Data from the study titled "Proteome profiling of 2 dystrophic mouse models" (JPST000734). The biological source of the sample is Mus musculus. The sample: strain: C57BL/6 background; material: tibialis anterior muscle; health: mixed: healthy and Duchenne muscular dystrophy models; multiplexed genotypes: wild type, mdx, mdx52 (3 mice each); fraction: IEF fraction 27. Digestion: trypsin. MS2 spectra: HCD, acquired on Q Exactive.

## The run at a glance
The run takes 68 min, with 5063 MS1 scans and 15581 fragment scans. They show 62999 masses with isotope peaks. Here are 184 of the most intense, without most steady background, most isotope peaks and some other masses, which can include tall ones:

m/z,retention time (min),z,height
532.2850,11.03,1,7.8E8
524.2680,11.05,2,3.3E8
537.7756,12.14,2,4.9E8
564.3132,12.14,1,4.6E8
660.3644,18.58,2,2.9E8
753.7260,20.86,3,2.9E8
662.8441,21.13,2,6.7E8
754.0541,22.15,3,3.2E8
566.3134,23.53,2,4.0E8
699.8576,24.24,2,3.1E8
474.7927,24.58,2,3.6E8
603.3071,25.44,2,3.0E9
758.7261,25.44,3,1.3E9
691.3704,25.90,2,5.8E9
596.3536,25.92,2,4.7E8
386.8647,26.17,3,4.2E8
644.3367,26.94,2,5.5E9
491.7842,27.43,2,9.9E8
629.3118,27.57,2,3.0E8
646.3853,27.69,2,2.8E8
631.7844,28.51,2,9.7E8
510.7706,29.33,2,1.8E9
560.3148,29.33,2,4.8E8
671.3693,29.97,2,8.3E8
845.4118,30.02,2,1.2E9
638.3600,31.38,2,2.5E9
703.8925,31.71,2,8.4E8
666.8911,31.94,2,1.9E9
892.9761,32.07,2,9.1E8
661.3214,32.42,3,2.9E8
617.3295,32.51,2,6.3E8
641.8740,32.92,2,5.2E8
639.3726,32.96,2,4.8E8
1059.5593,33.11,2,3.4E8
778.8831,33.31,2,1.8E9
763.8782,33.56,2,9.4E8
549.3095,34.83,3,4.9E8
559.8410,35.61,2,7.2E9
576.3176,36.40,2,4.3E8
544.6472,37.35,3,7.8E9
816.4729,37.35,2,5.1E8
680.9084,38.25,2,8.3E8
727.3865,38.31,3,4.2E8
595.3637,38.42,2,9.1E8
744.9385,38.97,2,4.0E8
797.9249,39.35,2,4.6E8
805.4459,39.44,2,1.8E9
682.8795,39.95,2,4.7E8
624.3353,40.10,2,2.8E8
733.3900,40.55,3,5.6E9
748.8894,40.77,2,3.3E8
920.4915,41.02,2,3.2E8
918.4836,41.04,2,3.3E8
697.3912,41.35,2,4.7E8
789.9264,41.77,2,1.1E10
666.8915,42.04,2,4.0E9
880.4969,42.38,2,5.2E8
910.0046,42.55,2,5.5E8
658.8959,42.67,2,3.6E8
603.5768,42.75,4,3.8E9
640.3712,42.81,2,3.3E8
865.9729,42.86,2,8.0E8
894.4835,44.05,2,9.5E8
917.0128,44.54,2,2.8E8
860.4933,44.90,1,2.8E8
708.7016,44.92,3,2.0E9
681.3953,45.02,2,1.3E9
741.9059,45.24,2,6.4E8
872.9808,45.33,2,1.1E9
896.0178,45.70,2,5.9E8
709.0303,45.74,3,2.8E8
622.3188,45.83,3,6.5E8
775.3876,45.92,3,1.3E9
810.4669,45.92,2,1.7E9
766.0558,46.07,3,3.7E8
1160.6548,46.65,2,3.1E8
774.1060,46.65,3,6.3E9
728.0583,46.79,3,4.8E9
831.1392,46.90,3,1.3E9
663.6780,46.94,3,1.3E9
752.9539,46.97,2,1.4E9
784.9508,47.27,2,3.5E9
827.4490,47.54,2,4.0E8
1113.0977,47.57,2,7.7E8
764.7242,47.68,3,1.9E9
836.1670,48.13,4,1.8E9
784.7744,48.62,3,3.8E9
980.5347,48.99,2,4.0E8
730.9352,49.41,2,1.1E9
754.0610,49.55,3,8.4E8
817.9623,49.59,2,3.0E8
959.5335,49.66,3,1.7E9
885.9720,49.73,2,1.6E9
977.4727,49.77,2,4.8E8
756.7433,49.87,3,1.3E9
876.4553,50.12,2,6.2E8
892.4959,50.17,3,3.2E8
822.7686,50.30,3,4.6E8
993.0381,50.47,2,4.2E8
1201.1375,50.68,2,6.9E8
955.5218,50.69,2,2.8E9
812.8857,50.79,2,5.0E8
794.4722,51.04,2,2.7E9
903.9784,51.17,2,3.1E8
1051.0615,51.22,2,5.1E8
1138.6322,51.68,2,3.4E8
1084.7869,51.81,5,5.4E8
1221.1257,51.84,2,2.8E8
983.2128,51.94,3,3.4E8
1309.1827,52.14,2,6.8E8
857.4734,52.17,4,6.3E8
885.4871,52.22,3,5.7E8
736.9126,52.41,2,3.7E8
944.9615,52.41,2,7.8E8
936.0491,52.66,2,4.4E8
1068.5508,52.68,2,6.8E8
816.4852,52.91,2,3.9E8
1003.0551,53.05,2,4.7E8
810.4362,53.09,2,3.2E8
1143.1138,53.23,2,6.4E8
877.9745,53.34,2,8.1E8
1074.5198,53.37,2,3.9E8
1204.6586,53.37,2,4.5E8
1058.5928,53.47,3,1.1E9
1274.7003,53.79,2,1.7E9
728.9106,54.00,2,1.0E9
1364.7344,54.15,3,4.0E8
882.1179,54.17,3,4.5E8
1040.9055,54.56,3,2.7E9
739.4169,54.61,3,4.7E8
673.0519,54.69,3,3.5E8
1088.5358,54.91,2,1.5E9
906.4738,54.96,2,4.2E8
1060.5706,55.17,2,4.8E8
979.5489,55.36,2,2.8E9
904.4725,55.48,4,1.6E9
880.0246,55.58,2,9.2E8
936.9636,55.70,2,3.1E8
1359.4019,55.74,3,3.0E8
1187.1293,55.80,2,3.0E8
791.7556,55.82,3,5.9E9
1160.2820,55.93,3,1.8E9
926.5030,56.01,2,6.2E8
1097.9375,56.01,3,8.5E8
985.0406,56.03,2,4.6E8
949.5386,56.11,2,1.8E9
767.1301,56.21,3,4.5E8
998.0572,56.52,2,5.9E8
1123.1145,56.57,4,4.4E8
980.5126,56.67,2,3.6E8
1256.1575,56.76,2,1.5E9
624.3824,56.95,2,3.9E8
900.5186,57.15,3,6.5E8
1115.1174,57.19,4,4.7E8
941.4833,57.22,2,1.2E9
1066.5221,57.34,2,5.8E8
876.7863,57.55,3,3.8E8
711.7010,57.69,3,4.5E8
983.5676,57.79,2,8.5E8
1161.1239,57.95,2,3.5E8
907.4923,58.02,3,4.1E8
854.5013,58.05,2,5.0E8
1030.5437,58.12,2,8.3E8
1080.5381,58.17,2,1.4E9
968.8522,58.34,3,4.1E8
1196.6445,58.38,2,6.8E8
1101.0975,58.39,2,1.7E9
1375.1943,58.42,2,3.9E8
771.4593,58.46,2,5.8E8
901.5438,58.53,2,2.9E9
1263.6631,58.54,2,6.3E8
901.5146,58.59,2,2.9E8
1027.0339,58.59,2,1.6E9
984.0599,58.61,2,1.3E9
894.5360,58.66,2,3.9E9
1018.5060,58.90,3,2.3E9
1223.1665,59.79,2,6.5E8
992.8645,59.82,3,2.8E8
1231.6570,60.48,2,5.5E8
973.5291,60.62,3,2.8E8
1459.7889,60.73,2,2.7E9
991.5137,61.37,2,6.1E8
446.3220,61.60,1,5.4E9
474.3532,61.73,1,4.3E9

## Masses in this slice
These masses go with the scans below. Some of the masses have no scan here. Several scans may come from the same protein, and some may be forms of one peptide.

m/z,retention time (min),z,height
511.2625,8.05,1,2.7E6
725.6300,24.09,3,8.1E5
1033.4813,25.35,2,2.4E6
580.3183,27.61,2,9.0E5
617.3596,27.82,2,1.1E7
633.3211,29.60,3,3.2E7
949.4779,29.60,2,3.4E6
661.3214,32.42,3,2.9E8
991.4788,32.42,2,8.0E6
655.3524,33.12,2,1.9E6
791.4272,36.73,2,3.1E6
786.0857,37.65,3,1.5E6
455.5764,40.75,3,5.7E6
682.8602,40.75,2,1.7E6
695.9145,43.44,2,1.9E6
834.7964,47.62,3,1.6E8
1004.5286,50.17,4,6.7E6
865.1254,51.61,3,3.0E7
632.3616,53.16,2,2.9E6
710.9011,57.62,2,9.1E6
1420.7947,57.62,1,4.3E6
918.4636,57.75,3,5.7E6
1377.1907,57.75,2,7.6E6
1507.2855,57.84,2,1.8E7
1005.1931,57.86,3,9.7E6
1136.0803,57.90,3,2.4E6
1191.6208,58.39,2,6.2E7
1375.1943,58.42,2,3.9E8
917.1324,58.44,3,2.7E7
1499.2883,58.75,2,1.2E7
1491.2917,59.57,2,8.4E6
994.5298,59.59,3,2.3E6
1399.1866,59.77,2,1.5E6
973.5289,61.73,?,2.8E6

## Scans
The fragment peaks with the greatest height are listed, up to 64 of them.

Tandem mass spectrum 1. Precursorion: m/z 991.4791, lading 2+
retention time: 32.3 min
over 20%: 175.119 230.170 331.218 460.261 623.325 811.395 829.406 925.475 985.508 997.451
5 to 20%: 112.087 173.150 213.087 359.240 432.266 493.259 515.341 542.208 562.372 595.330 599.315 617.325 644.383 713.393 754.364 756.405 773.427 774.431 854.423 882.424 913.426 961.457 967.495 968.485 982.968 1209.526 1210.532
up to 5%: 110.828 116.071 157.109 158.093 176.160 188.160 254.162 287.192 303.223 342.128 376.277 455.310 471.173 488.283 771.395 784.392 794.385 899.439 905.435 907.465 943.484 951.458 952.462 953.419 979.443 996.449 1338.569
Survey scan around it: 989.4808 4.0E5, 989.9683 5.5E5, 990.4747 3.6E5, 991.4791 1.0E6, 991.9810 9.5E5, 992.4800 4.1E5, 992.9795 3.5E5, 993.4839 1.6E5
Proposed peptide: (+229.16)-TEYMQDPDEEALRR [confident, 99%]
From: LIM domain-binding protein 3 (Ldb3, Q9JKS4)
Interpreted peaks: 112.09 imm R-NH3; 157.11 y1-H2O; 158.09 y1-NH3; 175.12 y1; 213.09 DP internal; 230.17 whole tag; 303.22 a1; 331.22 b1; 342.13 PDE internal; 432.27 a2; 460.26 b2; 471.17 PDEE internal; 493.26 y8 2+; 515.34 y4; 542.21 PDEEA internal; 595.33 a3; 623.33 b3; 644.38 y5; 754.36 b4; 756.41 y6-NH3; 773.43 y6; 854.42 a5; 882.42 b5; 967.50 y8-H2O; 968.49 y8-NH3; 979.44 b6-H2O; 982.97 precursor-NH3 2+; 985.51 y8; 997.45 b6; 1209.53 b8; 1210.53 b8 isotope; 1338.57 b9

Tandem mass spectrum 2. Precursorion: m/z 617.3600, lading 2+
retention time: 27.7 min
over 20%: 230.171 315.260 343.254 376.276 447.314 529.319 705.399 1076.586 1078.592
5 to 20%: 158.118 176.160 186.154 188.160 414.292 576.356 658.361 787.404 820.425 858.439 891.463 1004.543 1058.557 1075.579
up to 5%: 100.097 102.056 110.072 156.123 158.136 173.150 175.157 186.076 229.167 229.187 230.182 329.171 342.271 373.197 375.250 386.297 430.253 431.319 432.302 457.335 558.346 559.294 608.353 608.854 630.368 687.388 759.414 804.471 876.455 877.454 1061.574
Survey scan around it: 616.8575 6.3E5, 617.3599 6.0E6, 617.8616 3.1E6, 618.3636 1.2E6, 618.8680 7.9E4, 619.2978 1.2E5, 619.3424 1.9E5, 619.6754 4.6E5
Proposed peptide: (+229.16)-IADEEAK(+229.16) [confident, 99%]
From: WD repeat-containing protein 35 (Wdr35, Q8BND3)
Interpreted peaks: 102.06 imm E; 230.17 whole tag; 315.26 a1; 343.25 b1; 376.28 y1; 386.30 a2; 414.29 b2; 447.31 y2; 529.32 b3; 558.35 y3-H2O; 576.36 y3; 608.35 precursor-H2O 2+; 608.85 precursor-H2O 2+ isotope; 630.37 a4; 658.36 b4; 687.39 y4-H2O; 705.40 y4; 759.41 a5; 787.40 b5; 820.43 y5; 858.44 b6; 891.46 y6

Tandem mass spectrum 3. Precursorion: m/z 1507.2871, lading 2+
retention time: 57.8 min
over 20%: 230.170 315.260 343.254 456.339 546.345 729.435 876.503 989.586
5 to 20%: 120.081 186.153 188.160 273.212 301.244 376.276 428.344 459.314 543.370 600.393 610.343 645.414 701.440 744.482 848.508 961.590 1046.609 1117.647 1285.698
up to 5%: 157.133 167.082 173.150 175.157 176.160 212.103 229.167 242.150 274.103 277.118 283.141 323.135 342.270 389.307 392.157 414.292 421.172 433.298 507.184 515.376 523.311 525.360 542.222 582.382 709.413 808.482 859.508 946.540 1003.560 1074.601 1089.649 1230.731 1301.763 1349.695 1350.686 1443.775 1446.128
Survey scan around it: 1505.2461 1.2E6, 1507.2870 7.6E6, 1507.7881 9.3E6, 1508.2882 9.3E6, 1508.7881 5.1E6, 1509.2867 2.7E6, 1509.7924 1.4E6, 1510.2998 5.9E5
Proposed peptide: (+229.16)-LISGEFIGALAM(+15.99)SEPNAGSDVVSM(+15.99)K(+229.16) [confident, 99%]
From: Isovaleryl-CoA dehydrogenase, mitochondrial (Ivd, Q9JHI5)
Interpreted peaks: 120.08 imm F; 212.10 PN internal; 230.17 whole tag; 242.15 IGA internal; 274.10 SGE internal; 277.12 EF internal; 283.14 PNA internal; 315.26 a1; 343.25 b1; 376.28 y1; 421.17 SGEF internal; 428.34 a2; 456.34 b2; 459.31 y2-CH4SO; 515.38 a3; 523.31 y2; 525.36 b3-H2O; 542.22 PNAGSD internal; 543.37 b3; 546.35 y3-CH4SO; 582.38 b4-H2O; 600.39 b4; 610.34 y3; 645.41 y4-CH4SO; 701.44 a5; 709.41 y4; 729.44 b5; 744.48 y5-CH4SO; 808.48 y5; 848.51 a6; 859.51 y6-CH4SO; 876.50 b6; 946.54 y7-CH4SO; 961.59 a7; 989.59 b7; 1003.56 y8-CH4SO; 1046.61 b8; 1074.60 y9-CH4SO; 1089.65 a9; 1117.65 b9; 1230.73 b10; 1285.70 y11-CH4SO; 1301.76 b11; 1349.70 y11

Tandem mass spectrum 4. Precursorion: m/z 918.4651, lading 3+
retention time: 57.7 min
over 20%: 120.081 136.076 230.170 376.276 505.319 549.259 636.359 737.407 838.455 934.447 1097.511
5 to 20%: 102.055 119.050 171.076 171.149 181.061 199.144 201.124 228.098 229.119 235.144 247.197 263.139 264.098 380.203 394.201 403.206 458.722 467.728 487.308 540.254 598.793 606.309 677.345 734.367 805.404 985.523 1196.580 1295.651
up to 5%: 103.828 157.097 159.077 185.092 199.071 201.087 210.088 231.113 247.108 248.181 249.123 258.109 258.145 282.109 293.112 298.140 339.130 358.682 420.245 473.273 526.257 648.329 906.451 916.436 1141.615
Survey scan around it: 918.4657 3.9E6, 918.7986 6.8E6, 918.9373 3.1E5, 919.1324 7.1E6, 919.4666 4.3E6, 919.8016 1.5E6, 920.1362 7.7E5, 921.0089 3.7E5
Proposed peptide: (+229.16)-W(+3.99)GEAGAEYVVESTGVFTTMEK(+229.16) [fairly confident, 90%]
From: Glyceraldehyde-3-phosphate dehydrogenase (Gapdh, P16858)
Interpreted peaks: 102.06 imm E; 120.08 imm F; 136.08 imm Y; 157.10 GV internal; 159.08 TG internal; 171.15 VV-CO internal; 199.14 VV internal; 201.09 EA internal; 201.12 VE-CO internal; 229.12 VE internal; 230.17 whole tag; 231.11 FT-H2O internal; 235.14 YV-CO internal; 249.12 FT internal; 258.11 GEA internal; 258.15 TGV internal; 263.14 YV internal; 293.11 EY internal; 376.28 y1; 420.25 b1; 487.31 y2-H2O; 505.32 y2; 606.31 b3; 636.36 y3; 677.35 b4; 734.37 b5; 737.41 y4; 805.40 b6; 838.46 y5; 906.45 a7; 916.44 b7-H2O; 934.45 b7; 985.52 y6; 1097.51 b8; 1141.62 y8; 1196.58 b9; 1295.65 b10

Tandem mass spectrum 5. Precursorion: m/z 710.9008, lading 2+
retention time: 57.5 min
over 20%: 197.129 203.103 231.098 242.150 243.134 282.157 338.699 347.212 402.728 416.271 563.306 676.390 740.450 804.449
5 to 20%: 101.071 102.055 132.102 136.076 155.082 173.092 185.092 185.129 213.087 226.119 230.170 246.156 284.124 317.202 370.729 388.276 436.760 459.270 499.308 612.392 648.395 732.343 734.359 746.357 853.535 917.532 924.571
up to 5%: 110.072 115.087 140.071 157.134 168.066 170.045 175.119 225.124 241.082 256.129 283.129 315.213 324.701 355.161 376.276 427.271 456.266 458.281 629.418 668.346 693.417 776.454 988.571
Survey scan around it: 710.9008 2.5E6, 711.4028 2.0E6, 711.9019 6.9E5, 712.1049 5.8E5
Proposed peptide: (+229.16)-SVM(+15.99)LQIAATEL [confident, 99%]
From: Troponin I, fast skeletal muscle (Tnni2, P13412)
Interpreted peaks: 101.07 imm Q; 102.06 imm E; 132.10 y1; 230.17 whole tag; 243.13 y2-H2O; 317.20 b1; 388.28 a2; 416.27 b2; 499.31 b3-CH4SO; 563.31 b3; 612.39 b4-CH4SO; 648.40 a4; 676.39 b4; 740.45 b5-CH4SO; 776.45 a5; 804.45 b5; 853.54 b6-CH4SO; 917.53 b6; 924.57 b7-CH4SO; 988.57 b7

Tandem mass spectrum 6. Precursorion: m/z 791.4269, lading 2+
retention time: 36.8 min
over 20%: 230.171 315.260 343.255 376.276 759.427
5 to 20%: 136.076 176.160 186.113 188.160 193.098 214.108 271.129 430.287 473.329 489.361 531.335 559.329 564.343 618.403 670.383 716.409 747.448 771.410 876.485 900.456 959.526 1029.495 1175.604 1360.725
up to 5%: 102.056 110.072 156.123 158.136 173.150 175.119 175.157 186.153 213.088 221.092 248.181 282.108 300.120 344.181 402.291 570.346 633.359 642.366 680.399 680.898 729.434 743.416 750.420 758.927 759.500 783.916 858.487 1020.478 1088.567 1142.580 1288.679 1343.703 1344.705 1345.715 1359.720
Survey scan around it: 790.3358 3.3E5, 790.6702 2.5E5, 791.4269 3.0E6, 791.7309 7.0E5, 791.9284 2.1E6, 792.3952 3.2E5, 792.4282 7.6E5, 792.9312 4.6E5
Proposed peptide: (+229.16)-ISEM(+15.99)EEELK(+229.16) [confident, 99%]
From: Protein phosphatase 1 regulatory subunit 12A (Ppp1r12a, Q9DBR7)
Interpreted peaks: 102.06 imm E; 230.17 whole tag; 315.26 a1; 343.26 b1; 376.28 y1; 402.29 a2; 430.29 b2; 489.36 y2; 531.34 a3; 559.33 b3; 618.40 y3; 642.37 b4-CH4SO; 729.43 y4-H2O; 747.45 y4; 759.43 precursor-CH4SO 2+; 771.41 b5-CH4SO; 876.49 y5; 900.46 b6-CH4SO; 959.53 y6-CH4SO; 1029.50 b7-CH4SO; 1088.57 y7-CH4SO; 1142.58 b8-CH4SO; 1175.60 y8-CH4SO

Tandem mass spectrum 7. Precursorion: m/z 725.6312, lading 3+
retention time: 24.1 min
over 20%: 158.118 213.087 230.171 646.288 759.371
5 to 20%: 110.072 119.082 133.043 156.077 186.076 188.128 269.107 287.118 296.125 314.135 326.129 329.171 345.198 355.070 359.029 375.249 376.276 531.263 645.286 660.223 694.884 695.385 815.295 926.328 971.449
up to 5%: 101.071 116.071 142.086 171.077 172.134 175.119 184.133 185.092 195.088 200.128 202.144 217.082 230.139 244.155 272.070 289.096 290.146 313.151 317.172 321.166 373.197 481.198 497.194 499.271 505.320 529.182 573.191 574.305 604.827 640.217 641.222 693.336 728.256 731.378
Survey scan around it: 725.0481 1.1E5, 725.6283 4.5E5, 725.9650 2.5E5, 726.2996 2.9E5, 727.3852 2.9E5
Proposed peptide: (+229.16)-DGEDLPDTC(+57.02)QSSC(+57.02)GHMH [confident, 99%]
From: Obscurin-like protein 1 (Obsl1, D3YYU8)
Interpreted peaks: 101.07 imm Q; 110.07 imm H; 133.04 imm C(cam); 156.08 y1; 185.09 PD-CO internal; 195.09 GH internal; 213.09 PD internal; 217.08 DT internal; 230.17 whole tag; 269.11 y2-H2O; 287.12 y2; 289.10 C(+57.02)Q internal; 296.13 PDT-H2O internal; 314.14 PDT internal; 326.13 GHM internal; 345.20 b1; 481.20 y4; 531.26 b3; 641.22 y5; 646.29 b4; 728.26 y6; 731.38 a5; 759.37 b5; 815.30 y7; 926.33 y8-NH3; 971.45 b7

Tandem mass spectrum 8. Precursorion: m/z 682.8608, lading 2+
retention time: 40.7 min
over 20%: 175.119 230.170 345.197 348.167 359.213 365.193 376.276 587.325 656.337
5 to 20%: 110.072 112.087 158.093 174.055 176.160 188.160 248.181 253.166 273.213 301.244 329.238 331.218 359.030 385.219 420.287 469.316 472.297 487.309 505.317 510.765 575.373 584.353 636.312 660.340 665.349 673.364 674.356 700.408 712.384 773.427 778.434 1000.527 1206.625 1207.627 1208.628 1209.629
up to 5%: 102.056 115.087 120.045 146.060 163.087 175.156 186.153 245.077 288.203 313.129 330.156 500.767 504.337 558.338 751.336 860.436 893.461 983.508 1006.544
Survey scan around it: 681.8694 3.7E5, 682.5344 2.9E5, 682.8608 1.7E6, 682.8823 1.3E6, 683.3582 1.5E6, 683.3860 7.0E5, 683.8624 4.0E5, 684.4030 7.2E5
Proposed peptide: (+229.16)-DLRDVGDW(+3.99)R [fairly confident, 90%]
From: Troponin I, fast skeletal muscle (Tnni2, P13412)
Interpreted peaks: 112.09 imm R-NH3; 158.09 y1-NH3; 175.12 y1; 230.17 whole tag; 345.20 b1; 348.17 y2-NH3; 365.19 y2; 385.22 LRD internal; 500.77 b7 2+; 510.77 y8 2+; 636.31 y5; 712.38 b4-NH3; 751.34 y6; 983.51 b7-NH3; 1000.53 b7

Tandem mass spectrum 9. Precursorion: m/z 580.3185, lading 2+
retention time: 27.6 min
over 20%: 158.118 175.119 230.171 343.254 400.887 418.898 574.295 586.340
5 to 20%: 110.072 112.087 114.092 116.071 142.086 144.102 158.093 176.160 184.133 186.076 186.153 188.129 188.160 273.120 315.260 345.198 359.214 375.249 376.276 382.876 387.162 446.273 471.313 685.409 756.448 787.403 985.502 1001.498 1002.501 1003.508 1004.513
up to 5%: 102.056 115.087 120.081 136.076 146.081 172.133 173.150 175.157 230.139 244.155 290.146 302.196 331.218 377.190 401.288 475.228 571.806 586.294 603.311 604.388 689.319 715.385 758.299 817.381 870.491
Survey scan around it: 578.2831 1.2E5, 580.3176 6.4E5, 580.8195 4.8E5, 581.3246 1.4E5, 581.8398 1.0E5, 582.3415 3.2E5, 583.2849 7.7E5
Proposed peptide: (+229.16)-LQDVANDR [confident, 99%]
From: Retinoblastoma-like protein 2 (Rbl2, Q64700)
Interpreted peaks: 112.09 imm R-NH3; 158.09 y1-NH3; 175.12 y1; 230.17 whole tag; 273.12 y2-NH3; 290.15 y2; 315.26 a1; 343.25 b1; 387.16 y3-NH3; 471.31 b2; 475.23 y4; 571.81 precursor-NH3 2+; 574.30 y5; 586.34 b3; 685.41 b4; 689.32 y6; 756.45 b5; 817.38 y7; 870.49 b6

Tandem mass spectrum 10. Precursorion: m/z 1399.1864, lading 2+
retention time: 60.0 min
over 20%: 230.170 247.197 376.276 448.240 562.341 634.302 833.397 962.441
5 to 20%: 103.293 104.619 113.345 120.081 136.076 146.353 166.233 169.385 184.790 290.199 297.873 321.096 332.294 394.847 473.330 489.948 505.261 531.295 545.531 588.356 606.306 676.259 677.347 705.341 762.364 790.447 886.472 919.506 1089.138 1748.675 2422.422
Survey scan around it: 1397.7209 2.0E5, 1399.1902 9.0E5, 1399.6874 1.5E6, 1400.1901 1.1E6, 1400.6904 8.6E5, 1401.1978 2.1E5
Proposed peptide: (+229.16)-W(+31.99)GEAGAEYVVESTGVFTTM(+15.99)EK(+229.16) [tentative, 40%]
From: Glyceraldehyde-3-phosphate dehydrogenase (Gapdh, P16858), if the peptide is right
Interpreted peaks: 120.08 imm F; 136.08 imm Y; 230.17 whole tag; 376.28 y1; 448.24 b1; 505.26 b2; 588.36 y3-CH4SO; 606.31 a3; 634.30 b3; 677.35 a4; 705.34 b4; 762.36 b5; 790.45 y5-CH4SO; 833.40 b6; 962.44 b7

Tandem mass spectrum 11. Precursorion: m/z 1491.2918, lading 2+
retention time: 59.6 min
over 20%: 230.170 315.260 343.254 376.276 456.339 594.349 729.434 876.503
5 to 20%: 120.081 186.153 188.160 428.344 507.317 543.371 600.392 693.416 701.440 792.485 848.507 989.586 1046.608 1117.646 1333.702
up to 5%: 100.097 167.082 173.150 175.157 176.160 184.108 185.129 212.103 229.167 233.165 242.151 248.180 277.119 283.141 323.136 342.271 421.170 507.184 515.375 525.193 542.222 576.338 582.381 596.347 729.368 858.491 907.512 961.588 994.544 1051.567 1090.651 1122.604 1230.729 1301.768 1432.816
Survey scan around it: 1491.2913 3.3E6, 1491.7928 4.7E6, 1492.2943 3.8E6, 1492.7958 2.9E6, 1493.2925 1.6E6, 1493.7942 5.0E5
Relative to scan 3, the neutral mass is about 31.99 Da lighter. Recurring here: scan 3's b5, b6, b7, b8, b9, b10, b11 and y1.
Proposed peptide: (+229.16)-LISGEFIGALAMSEPNAGSDVVSMK(+229.16) [confident, 99%]
From: Isovaleryl-CoA dehydrogenase, mitochondrial (Ivd, Q9JHI5)
Interpreted peaks: 120.08 imm F; 184.11 PN-CO internal; 185.13 AL internal; 212.10 PN internal; 230.17 whole tag; 242.15 IGA internal; 277.12 EF internal; 283.14 PNA internal; 315.26 a1; 343.25 b1; 376.28 y1; 421.17 SGEF internal; 428.34 a2; 456.34 b2; 507.32 y2; 515.38 a3; 542.22 PNAGSD internal; 543.37 b3; 576.34 y3-H2O; 582.38 b4-H2O; 594.35 y3; 600.39 b4; 693.42 y4; 701.44 a5; 729.43 b5; 792.49 y5; 848.51 a6; 858.49 b6-H2O; 876.50 b6; 907.51 y6; 961.59 a7; 989.59 b7; 994.54 y7; 1046.61 b8; 1051.57 y8; 1117.65 b9; 1122.60 y9; 1230.73 b10; 1301.77 b11; 1333.70 y11; 1432.82 b12

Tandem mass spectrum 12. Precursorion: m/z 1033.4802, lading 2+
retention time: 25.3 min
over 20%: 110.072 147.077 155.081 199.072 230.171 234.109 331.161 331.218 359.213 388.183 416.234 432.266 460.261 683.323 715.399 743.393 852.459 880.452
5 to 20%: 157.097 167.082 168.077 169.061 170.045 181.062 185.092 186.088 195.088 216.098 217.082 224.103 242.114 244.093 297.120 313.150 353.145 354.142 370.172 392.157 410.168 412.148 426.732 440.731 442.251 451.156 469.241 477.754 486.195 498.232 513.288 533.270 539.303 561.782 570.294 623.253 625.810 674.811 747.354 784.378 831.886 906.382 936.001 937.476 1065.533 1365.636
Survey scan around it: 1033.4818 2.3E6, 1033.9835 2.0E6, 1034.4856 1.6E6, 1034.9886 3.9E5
Proposed peptide: (+229.16)-ETPWHGQGQDQGQGPSQ [confident, 99%]
From: Synaptophysin-like protein 2 (Sypl2, O89104)
Interpreted peaks: 110.07 imm H; 147.08 y1; 155.08 GP internal; 157.10 PS-CO internal; 167.08 PS-H2O internal; 185.09 PS internal; 186.09 GQ internal; 195.09 HG internal; 216.10 y2-H2O; 217.08 y2-NH3; 224.10 GPS-H2O internal; 230.17 whole tag; 234.11 y2; 242.11 GPS internal; 244.09 QD internal; 313.15 y3-H2O; 331.16 y3; 331.22 a1; 359.21 b1; 370.17 y4-H2O; 388.18 y4; 432.27 a2; 442.25 b2-H2O; 460.26 b2; 498.23 y5-H2O; 539.30 b3-H2O; 561.78 b8 2+; 625.81 b9 2+; 674.81 b10-NH3 2+; 683.32 b10 2+; 715.40 a4; 743.39 b4; 747.35 b11 2+; 852.46 a5; 880.45 b5; 937.48 b6; 1065.53 b7; 1365.64 b10

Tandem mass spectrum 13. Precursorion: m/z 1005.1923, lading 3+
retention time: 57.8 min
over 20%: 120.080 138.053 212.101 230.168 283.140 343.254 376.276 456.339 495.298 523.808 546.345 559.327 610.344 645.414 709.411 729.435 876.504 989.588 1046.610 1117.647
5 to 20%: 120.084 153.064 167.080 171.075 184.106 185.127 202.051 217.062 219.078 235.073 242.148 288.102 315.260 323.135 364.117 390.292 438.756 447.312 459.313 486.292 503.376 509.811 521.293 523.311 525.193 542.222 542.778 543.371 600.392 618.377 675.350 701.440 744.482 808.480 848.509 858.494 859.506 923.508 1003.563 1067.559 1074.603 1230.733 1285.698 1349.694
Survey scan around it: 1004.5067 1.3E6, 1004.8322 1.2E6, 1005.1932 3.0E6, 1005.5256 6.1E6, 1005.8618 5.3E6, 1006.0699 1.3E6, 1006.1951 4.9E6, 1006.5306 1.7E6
The same neutral mass as scan 3, in a different charge state and at about the same time. The peaks in common include that scan's b9, b10, y1, y2, y3, y4, y5 and y11.
Proposed peptide: (+229.16)-LISGEFIGALAM(+15.99)SEPNAGSDVVSM(+15.99)K(+229.16) [confident, 99%]
From: Isovaleryl-CoA dehydrogenase, mitochondrial (Ivd, Q9JHI5)
Interpreted peaks: 120.08 imm F; 184.11 PN-CO internal; 185.13 AL internal; 212.10 PN internal; 217.06 M(+15.99)S-H2O internal; 219.08 AM(+15.99) internal; 230.17 whole tag; 235.07 M(+15.99)S internal; 242.15 IGA internal; 283.14 PNA internal; 315.26 a1; 343.25 b1; 364.12 M(+15.99)SE internal; 376.28 y1; 456.34 b2; 459.31 y2-CH4SO; 523.31 y2; 542.22 PNAGSD internal; 543.37 b3; 546.35 y3-CH4SO; 600.39 b4; 610.34 y3; 645.41 y4-CH4SO; 675.35 y11 2+; 701.44 a5; 709.41 y4; 729.44 b5; 744.48 y5-CH4SO; 808.48 y5; 848.51 a6; 858.49 b6-H2O; 859.51 y6-CH4SO; 876.50 b6; 923.51 y6; 989.59 b7; 1003.56 y8-CH4SO; 1046.61 b8; 1067.56 y8; 1074.60 y9-CH4SO; 1117.65 b9; 1230.73 b10; 1285.70 y11-CH4SO; 1349.69 y11

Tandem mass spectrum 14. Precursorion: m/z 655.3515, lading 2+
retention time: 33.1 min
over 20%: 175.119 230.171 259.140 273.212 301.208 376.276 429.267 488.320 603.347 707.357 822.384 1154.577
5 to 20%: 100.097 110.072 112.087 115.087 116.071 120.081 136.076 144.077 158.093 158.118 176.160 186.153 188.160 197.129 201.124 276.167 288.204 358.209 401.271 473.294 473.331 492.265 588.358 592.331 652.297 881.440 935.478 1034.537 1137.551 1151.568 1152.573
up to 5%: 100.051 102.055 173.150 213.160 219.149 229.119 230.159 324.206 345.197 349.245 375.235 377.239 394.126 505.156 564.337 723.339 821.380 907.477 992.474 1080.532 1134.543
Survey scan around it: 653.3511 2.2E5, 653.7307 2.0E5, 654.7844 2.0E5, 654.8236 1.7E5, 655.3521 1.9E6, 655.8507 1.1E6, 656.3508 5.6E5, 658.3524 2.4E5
Proposed peptide: (+229.16)-AQYDDIVTR [confident, 99%]
Interpreted peaks: 112.09 imm R-NH3; 136.08 imm Y; 158.09 y1-NH3; 175.12 y1; 201.12 VT internal; 213.16 IV internal; 229.12 DI internal; 230.17 whole tag; 259.14 y2-NH3; 273.21 a1; 276.17 y2; 301.21 b1; 358.21 y3-NH3; 375.24 y3; 394.13 YDD internal; 401.27 a2; 429.27 b2; 488.32 y4; 564.34 a3; 592.33 b3; 603.35 y5; 707.36 b4; 822.38 b5; 881.44 y7; 992.47 y8-NH3; 1034.54 b7

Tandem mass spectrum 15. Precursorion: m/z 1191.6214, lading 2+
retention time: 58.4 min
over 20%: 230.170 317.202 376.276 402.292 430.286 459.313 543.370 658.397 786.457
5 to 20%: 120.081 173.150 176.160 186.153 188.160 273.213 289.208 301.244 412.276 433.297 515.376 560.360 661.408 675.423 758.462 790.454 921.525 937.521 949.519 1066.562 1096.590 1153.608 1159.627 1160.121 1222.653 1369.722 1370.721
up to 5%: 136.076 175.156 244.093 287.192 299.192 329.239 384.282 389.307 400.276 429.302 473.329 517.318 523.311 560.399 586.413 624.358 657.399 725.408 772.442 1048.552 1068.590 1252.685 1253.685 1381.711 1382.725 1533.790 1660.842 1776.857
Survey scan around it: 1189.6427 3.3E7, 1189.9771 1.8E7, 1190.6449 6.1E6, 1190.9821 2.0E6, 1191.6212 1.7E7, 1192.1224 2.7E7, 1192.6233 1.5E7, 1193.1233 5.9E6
Proposed peptide: (+229.16)-SLIDQYFGVEFETTM(+15.99)K(+229.16) [confident, 99%]
From: Ubiquitin carboxyl-terminal hydrolase 14 (Usp14, Q9JMA1)
Interpreted peaks: 120.08 imm F; 136.08 imm Y; 230.17 whole tag; 244.09 DQ internal; 289.21 a1; 317.20 b1; 376.28 y1; 402.29 a2; 412.28 b2-H2O; 430.29 b2; 459.31 y2-CH4SO; 515.38 a3; 523.31 y2; 543.37 b3; 560.36 y3-CH4SO; 624.36 y3; 658.40 b4; 661.41 y4-CH4SO; 725.41 y4; 758.46 a5; 786.46 b5; 790.45 y5-CH4SO; 921.53 a6; 937.52 y6-CH4SO; 949.52 b6; 1066.56 y7-CH4SO; 1068.59 a7; 1096.59 b7; 1153.61 b8; 1159.63 precursor-CH4SO 2+; 1160.12 precursor-CH4SO 2+ isotope; 1222.65 y9-CH4SO; 1252.69 b9; 1253.69 b9 isotope; 1369.72 y10-CH4SO; 1370.72 y10-CH4SO isotope; 1381.71 b10; 1382.73 b10 isotope; 1660.84 y12-CH4SO

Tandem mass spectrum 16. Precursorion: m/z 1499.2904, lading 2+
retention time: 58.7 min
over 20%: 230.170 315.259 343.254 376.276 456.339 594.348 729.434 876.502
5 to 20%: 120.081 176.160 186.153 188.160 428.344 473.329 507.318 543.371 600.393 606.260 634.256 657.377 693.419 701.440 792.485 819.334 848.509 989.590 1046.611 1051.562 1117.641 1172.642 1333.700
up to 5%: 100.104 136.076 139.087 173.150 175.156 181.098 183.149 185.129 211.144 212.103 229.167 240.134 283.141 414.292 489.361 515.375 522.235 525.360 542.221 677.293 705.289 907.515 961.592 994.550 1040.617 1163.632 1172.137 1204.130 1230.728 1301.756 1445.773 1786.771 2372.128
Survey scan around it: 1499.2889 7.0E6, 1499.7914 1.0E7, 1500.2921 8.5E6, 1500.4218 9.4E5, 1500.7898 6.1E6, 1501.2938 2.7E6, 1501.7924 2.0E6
Compared with scan 13, the neutral mass is about 15.99 Da lighter. Recurring here: scan 13's b4, b5, b6, b7, b8, b9, b10 and y1. Moved by the same mass: that scan's y2 to 507.32, y3 to 594.35, y4 to 693.42, y5 to 792.49, y6 to 907.52.
Proposed peptide: (+229.16)-LISGEFIGALAM(+15.99)SEPNAGSDVVSMK(+229.16) [confident, 99%]
From: Isovaleryl-CoA dehydrogenase, mitochondrial (Ivd, Q9JHI5)
Interpreted peaks: 120.08 imm F; 185.13 AL internal; 212.10 PN internal; 230.17 whole tag; 283.14 PNA internal; 315.26 a1; 343.25 b1; 376.28 y1; 428.34 a2; 456.34 b2; 507.32 y2; 515.38 a3; 525.36 b3-H2O; 542.22 PNAGSD internal; 543.37 b3; 594.35 y3; 600.39 b4; 693.42 y4; 701.44 a5; 729.43 b5; 792.49 y5; 848.51 a6; 876.50 b6; 907.52 y6; 961.59 a7; 989.59 b7; 994.55 y7; 1046.61 b8; 1051.56 y8; 1117.64 b9; 1230.73 b10; 1301.76 b11; 1333.70 y11

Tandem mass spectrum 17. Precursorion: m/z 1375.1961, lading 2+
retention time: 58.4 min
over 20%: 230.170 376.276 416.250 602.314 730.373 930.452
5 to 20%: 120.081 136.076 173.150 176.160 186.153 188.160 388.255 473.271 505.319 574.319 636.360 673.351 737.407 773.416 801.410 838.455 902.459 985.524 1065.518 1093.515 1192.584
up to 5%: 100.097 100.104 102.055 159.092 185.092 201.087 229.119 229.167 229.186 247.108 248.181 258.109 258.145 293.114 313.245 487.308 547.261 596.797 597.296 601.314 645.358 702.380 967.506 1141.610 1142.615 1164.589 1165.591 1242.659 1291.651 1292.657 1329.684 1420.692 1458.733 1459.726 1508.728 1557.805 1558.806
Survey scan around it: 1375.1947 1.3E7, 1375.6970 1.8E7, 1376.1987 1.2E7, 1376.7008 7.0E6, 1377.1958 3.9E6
Against scan 4, this peptide measures about 4.00 Da lighter. Recurring here: scan 4's y1, y2, y3, y4, y5, y6 and y8. Shifted by that mass: that scan's b1 to 416.25, b3 to 602.31, b4 to 673.35, b5 to 730.37, b6 to 801.41.
Proposed peptide: (+229.16)-WGEAGAEYVVESTGVFTTMEK(+229.16) [confident, 99%]
From: Glyceraldehyde-3-phosphate dehydrogenase (Gapdh, P16858)
Interpreted peaks: 102.06 imm E; 120.08 imm F; 136.08 imm Y; 159.09 imm W; 201.09 EA internal; 229.12 VE internal; 230.17 whole tag; 258.11 GEA internal; 258.15 TGV internal; 293.11 EY internal; 376.28 y1; 388.26 a1; 416.25 b1; 473.27 b2; 487.31 y2-H2O; 505.32 y2; 574.32 a3; 602.31 b3; 636.36 y3; 645.36 a4; 673.35 b4; 702.38 a5; 730.37 b5; 737.41 y4; 773.42 a6; 801.41 b6; 838.46 y5; 902.46 a7; 930.45 b7; 967.51 y6-H2O; 985.52 y6; 1065.52 a8; 1093.52 b8; 1141.61 y8; 1142.62 y8 isotope; 1164.59 a9; 1165.59 a9 isotope; 1192.58 b9; 1242.66 y9; 1291.65 b10; 1292.66 b10 isotope; 1329.68 y10; 1420.69 b11; 1458.73 y11; 1459.73 y11 isotope; 1557.81 y12; 1558.81 y12 isotope

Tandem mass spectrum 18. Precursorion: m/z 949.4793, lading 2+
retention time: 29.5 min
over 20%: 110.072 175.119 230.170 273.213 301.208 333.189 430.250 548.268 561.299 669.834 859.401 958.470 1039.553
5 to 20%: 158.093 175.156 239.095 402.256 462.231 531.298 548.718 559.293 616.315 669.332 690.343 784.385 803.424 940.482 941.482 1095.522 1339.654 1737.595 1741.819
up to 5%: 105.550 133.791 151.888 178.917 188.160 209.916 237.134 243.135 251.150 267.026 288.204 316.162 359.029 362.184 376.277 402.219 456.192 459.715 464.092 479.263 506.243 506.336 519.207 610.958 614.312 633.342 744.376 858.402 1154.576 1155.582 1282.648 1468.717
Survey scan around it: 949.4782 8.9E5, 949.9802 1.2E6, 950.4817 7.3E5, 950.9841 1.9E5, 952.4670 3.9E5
Proposed peptide: (+229.16)-AEEGQDVHLEVETGR [confident, 99%]
From: Obscurin-like protein 1 (Obsl1, D3YYU8)
Interpreted peaks: 110.07 imm H; 158.09 y1-NH3; 175.12 y1; 230.17 whole tag; 237.13 VH internal; 243.14 LE internal; 251.15 HL internal; 273.21 a1; 301.21 b1; 316.16 y3-NH3; 333.19 y3; 402.22 y7 2+; 402.26 a2; 430.25 b2; 462.23 y4; 479.26 VHLE internal; 531.30 a3; 548.27 b8 2+; 559.29 b3; 561.30 y5; 616.32 b4; 669.33 b10 2+; 690.34 y6; 744.38 b5; 803.42 y7; 859.40 b6; 940.48 y8; 941.48 y8 isotope; 958.47 b7; 1039.55 y9; 1095.52 b8; 1154.58 y10; 1155.58 y10 isotope; 1282.65 y11; 1339.65 y12; 1468.72 y13

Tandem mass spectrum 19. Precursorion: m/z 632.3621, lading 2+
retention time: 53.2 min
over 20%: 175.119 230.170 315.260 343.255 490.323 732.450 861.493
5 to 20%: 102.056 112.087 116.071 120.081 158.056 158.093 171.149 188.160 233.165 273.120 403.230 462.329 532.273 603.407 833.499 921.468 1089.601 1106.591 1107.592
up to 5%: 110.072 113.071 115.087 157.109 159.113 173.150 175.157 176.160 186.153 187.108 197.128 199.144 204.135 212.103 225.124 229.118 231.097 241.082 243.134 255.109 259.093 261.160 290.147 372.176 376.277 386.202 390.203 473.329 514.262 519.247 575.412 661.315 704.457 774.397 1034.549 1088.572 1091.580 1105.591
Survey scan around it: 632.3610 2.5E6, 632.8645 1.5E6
Proposed peptide: (+229.16)-LFIEELDR [confident, 99%]
From: Protein-lysine N-methyltransferase EEF2KMT (Eef2kmt, Q3UZW7)
Interpreted peaks: 102.06 imm E; 112.09 imm R-NH3; 120.08 imm F; 157.11 y1-H2O; 158.09 y1-NH3; 175.12 y1; 225.12 IE-H2O internal; 229.12 LD internal; 230.17 whole tag; 231.10 EE-CO internal; 233.17 FI-CO internal; 241.08 EE-H2O internal; 243.13 IE internal; 259.09 EE internal; 261.16 FI internal; 273.12 y2-NH3; 290.15 y2; 315.26 a1; 343.26 b1; 372.18 IEE internal; 386.20 y3-NH3; 390.20 FIE internal; 403.23 y3; 462.33 a2; 490.32 b2; 514.26 y4-H2O; 519.25 FIEE internal; 532.27 y4; 575.41 a3; 603.41 b3; 661.32 y5; 704.46 a4; 732.45 b4; 774.40 y6; 833.50 a5; 861.49 b5; 921.47 y7; 1089.60 b7

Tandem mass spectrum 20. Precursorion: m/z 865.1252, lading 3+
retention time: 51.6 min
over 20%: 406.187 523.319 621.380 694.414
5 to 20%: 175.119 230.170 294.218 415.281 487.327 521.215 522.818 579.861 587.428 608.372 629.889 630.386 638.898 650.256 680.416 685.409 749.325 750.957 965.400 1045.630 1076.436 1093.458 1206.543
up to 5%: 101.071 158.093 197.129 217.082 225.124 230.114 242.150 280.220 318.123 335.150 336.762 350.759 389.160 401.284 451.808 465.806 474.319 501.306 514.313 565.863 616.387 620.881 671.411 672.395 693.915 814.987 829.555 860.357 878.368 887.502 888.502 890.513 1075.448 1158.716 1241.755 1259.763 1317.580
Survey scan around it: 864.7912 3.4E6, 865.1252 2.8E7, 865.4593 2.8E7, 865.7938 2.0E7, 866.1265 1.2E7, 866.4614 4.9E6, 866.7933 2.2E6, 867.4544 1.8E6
Proposed peptide: (+229.16)-K(+229.16)LETDLTQLQSEVEDAC(+57.02)R [confident, 99%]
From: Myosin-3 (Myh3, P13541)
Interpreted peaks: 101.07 imm Q; 158.09 y1-NH3; 175.12 y1; 217.08 TD internal; 230.11 TQ internal; 230.17 whole tag; 242.15 QL internal; 294.22 b1 2+; 318.12 y2-NH3; 335.15 y2; 350.76 b2 2+; 389.16 y3-NH3; 406.19 y3; 415.28 b3 2+; 465.81 b4 2+; 514.31 b5-H2O 2+; 521.22 y4; 523.32 b5 2+; 579.86 b6 2+; 587.43 b1; 621.38 b7-H2O 2+; 630.39 b7 2+; 650.26 y5; 685.41 b8-H2O 2+; 694.41 b8 2+; 749.33 y6; 750.96 b9 2+; 814.99 b10 2+; 829.56 b3; 860.36 y7-H2O; 878.37 y7; 965.40 y8; 1045.63 b5; 1075.45 y9-H2O; 1076.44 y9-NH3; 1093.46 y9; 1158.72 b6; 1206.54 y10; 1241.76 b7-H2O; 1259.76 b7; 1317.58 y11-NH3

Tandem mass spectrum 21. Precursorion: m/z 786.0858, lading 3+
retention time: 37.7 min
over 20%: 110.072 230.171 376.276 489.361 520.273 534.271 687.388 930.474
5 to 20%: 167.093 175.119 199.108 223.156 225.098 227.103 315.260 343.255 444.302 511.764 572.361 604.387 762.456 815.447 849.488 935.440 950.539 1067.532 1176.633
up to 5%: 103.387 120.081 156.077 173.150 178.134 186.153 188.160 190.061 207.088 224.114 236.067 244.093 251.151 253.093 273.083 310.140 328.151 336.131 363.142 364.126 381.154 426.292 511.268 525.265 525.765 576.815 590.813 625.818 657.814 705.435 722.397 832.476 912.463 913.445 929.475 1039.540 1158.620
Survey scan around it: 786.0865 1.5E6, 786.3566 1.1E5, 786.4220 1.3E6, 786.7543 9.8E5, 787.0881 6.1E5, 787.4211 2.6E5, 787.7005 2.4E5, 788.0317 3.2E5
Proposed peptide: (+229.16)-LTQDQDHLPETSGTDIK(+229.16) [confident, 99%]
From: Myeloid cell nuclear differentiation antigen-like protein (Mndal, D0QMC3)
Interpreted peaks: 110.07 imm H; 199.11 PE-CO internal; 223.16 HL-CO internal; 225.10 DH-CO internal; 227.10 PE internal; 230.17 whole tag; 244.09 QD internal; 251.15 HL internal; 253.09 DH internal; 310.14 PET-H2O internal; 315.26 a1; 328.15 PET internal; 343.26 b1; 376.28 y1; 381.15 QDH internal; 426.29 b2-H2O; 444.30 b2; 489.36 y2; 525.27 b7-H2O 2+; 525.77 b7-H2O 2+ isotope; 534.27 b7 2+; 572.36 b3; 590.81 b8 2+; 604.39 y3; 687.39 b4; 705.44 y4; 762.46 y5; 815.45 b5; 849.49 y6; 912.46 b6-H2O; 913.45 b6-NH3; 930.47 b6; 950.54 y7; 1039.54 a7; 1067.53 b7; 1158.62 y9-H2O; 1176.63 y9

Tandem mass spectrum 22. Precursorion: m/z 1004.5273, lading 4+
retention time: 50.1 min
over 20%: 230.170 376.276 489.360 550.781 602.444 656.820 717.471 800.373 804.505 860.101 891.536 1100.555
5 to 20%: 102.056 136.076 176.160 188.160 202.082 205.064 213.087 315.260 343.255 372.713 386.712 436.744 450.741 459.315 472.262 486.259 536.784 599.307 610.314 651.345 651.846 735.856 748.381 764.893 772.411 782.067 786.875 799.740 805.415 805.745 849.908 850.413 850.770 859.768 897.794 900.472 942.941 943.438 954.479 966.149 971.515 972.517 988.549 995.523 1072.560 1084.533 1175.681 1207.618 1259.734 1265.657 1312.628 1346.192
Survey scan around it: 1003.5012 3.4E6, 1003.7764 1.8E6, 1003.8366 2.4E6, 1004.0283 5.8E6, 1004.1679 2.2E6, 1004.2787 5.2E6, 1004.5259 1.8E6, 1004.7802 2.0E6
Proposed peptide: (+229.16)-QREEQAEPDGTEVADK(+229.16)TAYLM(+15.99)GLNSSDLLK(+229.16) selected as M+3 [confident, 98%]
From: Myosin-3 (Myh3, P13541)
Interpreted peaks: 102.06 imm E; 136.08 imm Y; 202.08 NS internal; 205.06 M(+15.99)G internal; 213.09 PD internal; 230.17 whole tag; 376.28 y1; 386.71 b4 2+; 450.74 b5 2+; 459.32 K(+229.16)T internal; 486.26 b6 2+; 489.36 y2; 550.78 b7 2+; 599.31 b8 2+; 602.44 y3; 656.82 b9 2+; 717.47 y4; 735.86 b11 2+; 772.41 b4; 800.37 b12 2+; 804.51 y5; 805.42 b18 3+; 805.75 b18 3+ isotope; 849.91 b13 2+; 850.41 b13 2+ isotope; 859.77 b19 3+; 860.10 b19 3+ isotope; 891.54 y6; 900.47 b5; 942.94 b15 2+; 943.44 b15 2+ isotope; 954.48 b6-NH3; 971.52 b6; 972.52 b6 isotope; 988.55 y7-NH3; 1072.56 a7; 1100.56 b7; 1175.68 y9; 1207.62 b18 2+; 1312.63 b9

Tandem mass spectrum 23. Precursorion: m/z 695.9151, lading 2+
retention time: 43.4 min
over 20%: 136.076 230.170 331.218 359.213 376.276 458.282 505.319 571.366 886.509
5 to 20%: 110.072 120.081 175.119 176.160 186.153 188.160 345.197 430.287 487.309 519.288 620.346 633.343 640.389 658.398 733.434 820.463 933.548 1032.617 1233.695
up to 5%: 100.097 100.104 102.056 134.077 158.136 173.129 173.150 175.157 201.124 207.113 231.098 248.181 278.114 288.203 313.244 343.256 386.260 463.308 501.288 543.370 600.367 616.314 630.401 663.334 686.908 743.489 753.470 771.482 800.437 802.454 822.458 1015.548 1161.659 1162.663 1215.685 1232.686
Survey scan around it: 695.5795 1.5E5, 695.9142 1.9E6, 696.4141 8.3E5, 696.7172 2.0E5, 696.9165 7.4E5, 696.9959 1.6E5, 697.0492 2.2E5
Proposed peptide: (+229.16)-EVLSLDEK(+229.16) [confident, 99%]
From: Glutamine--fructose-6-phosphate aminotransferase [isomerizing] 2 (Gfpt2, Q9Z2Z9)
Interpreted peaks: 102.06 imm E; 173.13 LS-CO internal; 201.12 LS internal; 230.17 whole tag; 331.22 a1; 359.21 b1; 376.28 y1; 430.29 a2; 458.28 b2; 487.31 y2-H2O; 505.32 y2; 543.37 a3; 571.37 b3; 620.35 y3; 630.40 a4; 640.39 b4-H2O; 658.40 b4; 686.91 precursor-H2O 2+; 733.43 y4; 743.49 a5; 753.47 b5-H2O; 771.48 b5; 802.45 y5-H2O; 820.46 y5; 886.51 b6; 933.55 y6; 1015.55 b7; 1032.62 y7

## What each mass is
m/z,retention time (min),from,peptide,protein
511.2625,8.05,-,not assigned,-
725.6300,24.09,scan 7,(+229.16)-DGEDLPDTC(+57.02)QSSC(+57.02)GHMH,Obsl1
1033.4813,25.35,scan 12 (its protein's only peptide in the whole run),(+229.16)-ETPWHGQGQDQGQGPSQ,Sypl2 (rests on one peptide)
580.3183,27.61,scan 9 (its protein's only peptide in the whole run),(+229.16)-LQDVANDR,Rbl2 (rests on one peptide)
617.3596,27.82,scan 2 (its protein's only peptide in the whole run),(+229.16)-IADEEAK(+229.16),Wdr35 (rests on one peptide)
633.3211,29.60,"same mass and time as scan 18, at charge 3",(+229.16)-AEEGQDVHLEVETGR,Obsl1
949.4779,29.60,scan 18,(+229.16)-AEEGQDVHLEVETGR,Obsl1
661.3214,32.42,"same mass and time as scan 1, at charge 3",(+229.16)-TEYMQDPDEEALRR,Ldb3
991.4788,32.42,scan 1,(+229.16)-TEYMQDPDEEALRR,Ldb3
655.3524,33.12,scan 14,(+229.16)-AQYDDIVTR,-
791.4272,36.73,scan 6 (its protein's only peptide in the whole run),(+229.16)-ISEM(+15.99)EEELK(+229.16),Ppp1r12a (rests on one peptide)
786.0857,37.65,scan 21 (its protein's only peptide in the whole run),(+229.16)-LTQDQDHLPETSGTDIK(+229.16),Mndal (rests on one peptide)
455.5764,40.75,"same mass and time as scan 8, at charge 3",(+229.16)-DLRDVGDW(+3.99)R,Tnni2
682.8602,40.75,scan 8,(+229.16)-DLRDVGDW(+3.99)R,Tnni2
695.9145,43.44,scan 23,(+229.16)-EVLSLDEK(+229.16),Gfpt2
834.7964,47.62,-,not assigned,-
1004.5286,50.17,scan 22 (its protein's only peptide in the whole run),(+229.16)-QREEQAEPDGTEVADK(+229.16)TAYLM(+15.99)GLNSSDLLK(+229.16) selected as M+3,Myh3 (rests on one peptide)
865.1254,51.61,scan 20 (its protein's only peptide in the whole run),(+229.16)-K(+229.16)LETDLTQLQSEVEDAC(+57.02)R,Myh3 (rests on one peptide)
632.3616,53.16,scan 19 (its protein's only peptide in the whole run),(+229.16)-LFIEELDR,Eef2kmt (rests on one peptide)
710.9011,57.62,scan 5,(+229.16)-SVM(+15.99)LQIAATEL,Tnni2
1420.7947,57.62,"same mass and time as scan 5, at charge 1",(+229.16)-SVM(+15.99)LQIAATEL,Tnni2
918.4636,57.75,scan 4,(+229.16)-W(+3.99)GEAGAEYVVESTGVFTTMEK(+229.16),Gapdh
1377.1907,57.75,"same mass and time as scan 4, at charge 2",(+229.16)-W(+3.99)GEAGAEYVVESTGVFTTMEK(+229.16),Gapdh
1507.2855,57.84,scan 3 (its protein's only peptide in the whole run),(+229.16)-LISGEFIGALAM(+15.99)SEPNAGSDVVSM(+15.99)K(+229.16),Ivd (rests on one peptide)
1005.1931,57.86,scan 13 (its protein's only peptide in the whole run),(+229.16)-LISGEFIGALAM(+15.99)SEPNAGSDVVSM(+15.99)K(+229.16),Ivd (rests on one peptide)
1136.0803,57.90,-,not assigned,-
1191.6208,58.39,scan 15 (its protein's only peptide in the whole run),(+229.16)-SLIDQYFGVEFETTM(+15.99)K(+229.16),Usp14 (rests on one peptide)
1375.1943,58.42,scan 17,(+229.16)-WGEAGAEYVVESTGVFTTMEK(+229.16),Gapdh
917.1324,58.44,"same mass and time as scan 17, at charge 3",(+229.16)-WGEAGAEYVVESTGVFTTMEK(+229.16),Gapdh
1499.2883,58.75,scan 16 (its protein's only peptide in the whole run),(+229.16)-LISGEFIGALAM(+15.99)SEPNAGSDVVSMK(+229.16),Ivd (rests on one peptide)
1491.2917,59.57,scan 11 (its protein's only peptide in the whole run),(+229.16)-LISGEFIGALAMSEPNAGSDVVSMK(+229.16),Ivd (rests on one peptide)
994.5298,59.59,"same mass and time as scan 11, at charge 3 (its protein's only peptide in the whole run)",(+229.16)-LISGEFIGALAMSEPNAGSDVVSMK(+229.16),Ivd (rests on one peptide)
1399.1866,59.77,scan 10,(+229.16)-W(+31.99)GEAGAEYVVESTGVFTTM(+15.99)EK(+229.16) (only a guess),"Gapdh, if the peptide is right"
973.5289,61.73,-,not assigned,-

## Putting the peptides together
- Scans 5 and 8: 2 peptides of Troponin I, fast skeletal muscle (Tnni2, P13412). These scans cover residues 20-30 and 154-162 of its 182 residues.
- Scans 7 and 18: 2 peptides of Obscurin-like protein 1 (Obsl1, D3YYU8). These scans cover residues 464-480 and 1368-1382 of its 1804 residues.
- Scans 20 and 22: 2 peptides of Myosin-3 (Myh3, P13541). These scans cover residues 369-398 and 1730-1747 of its 1940 residues.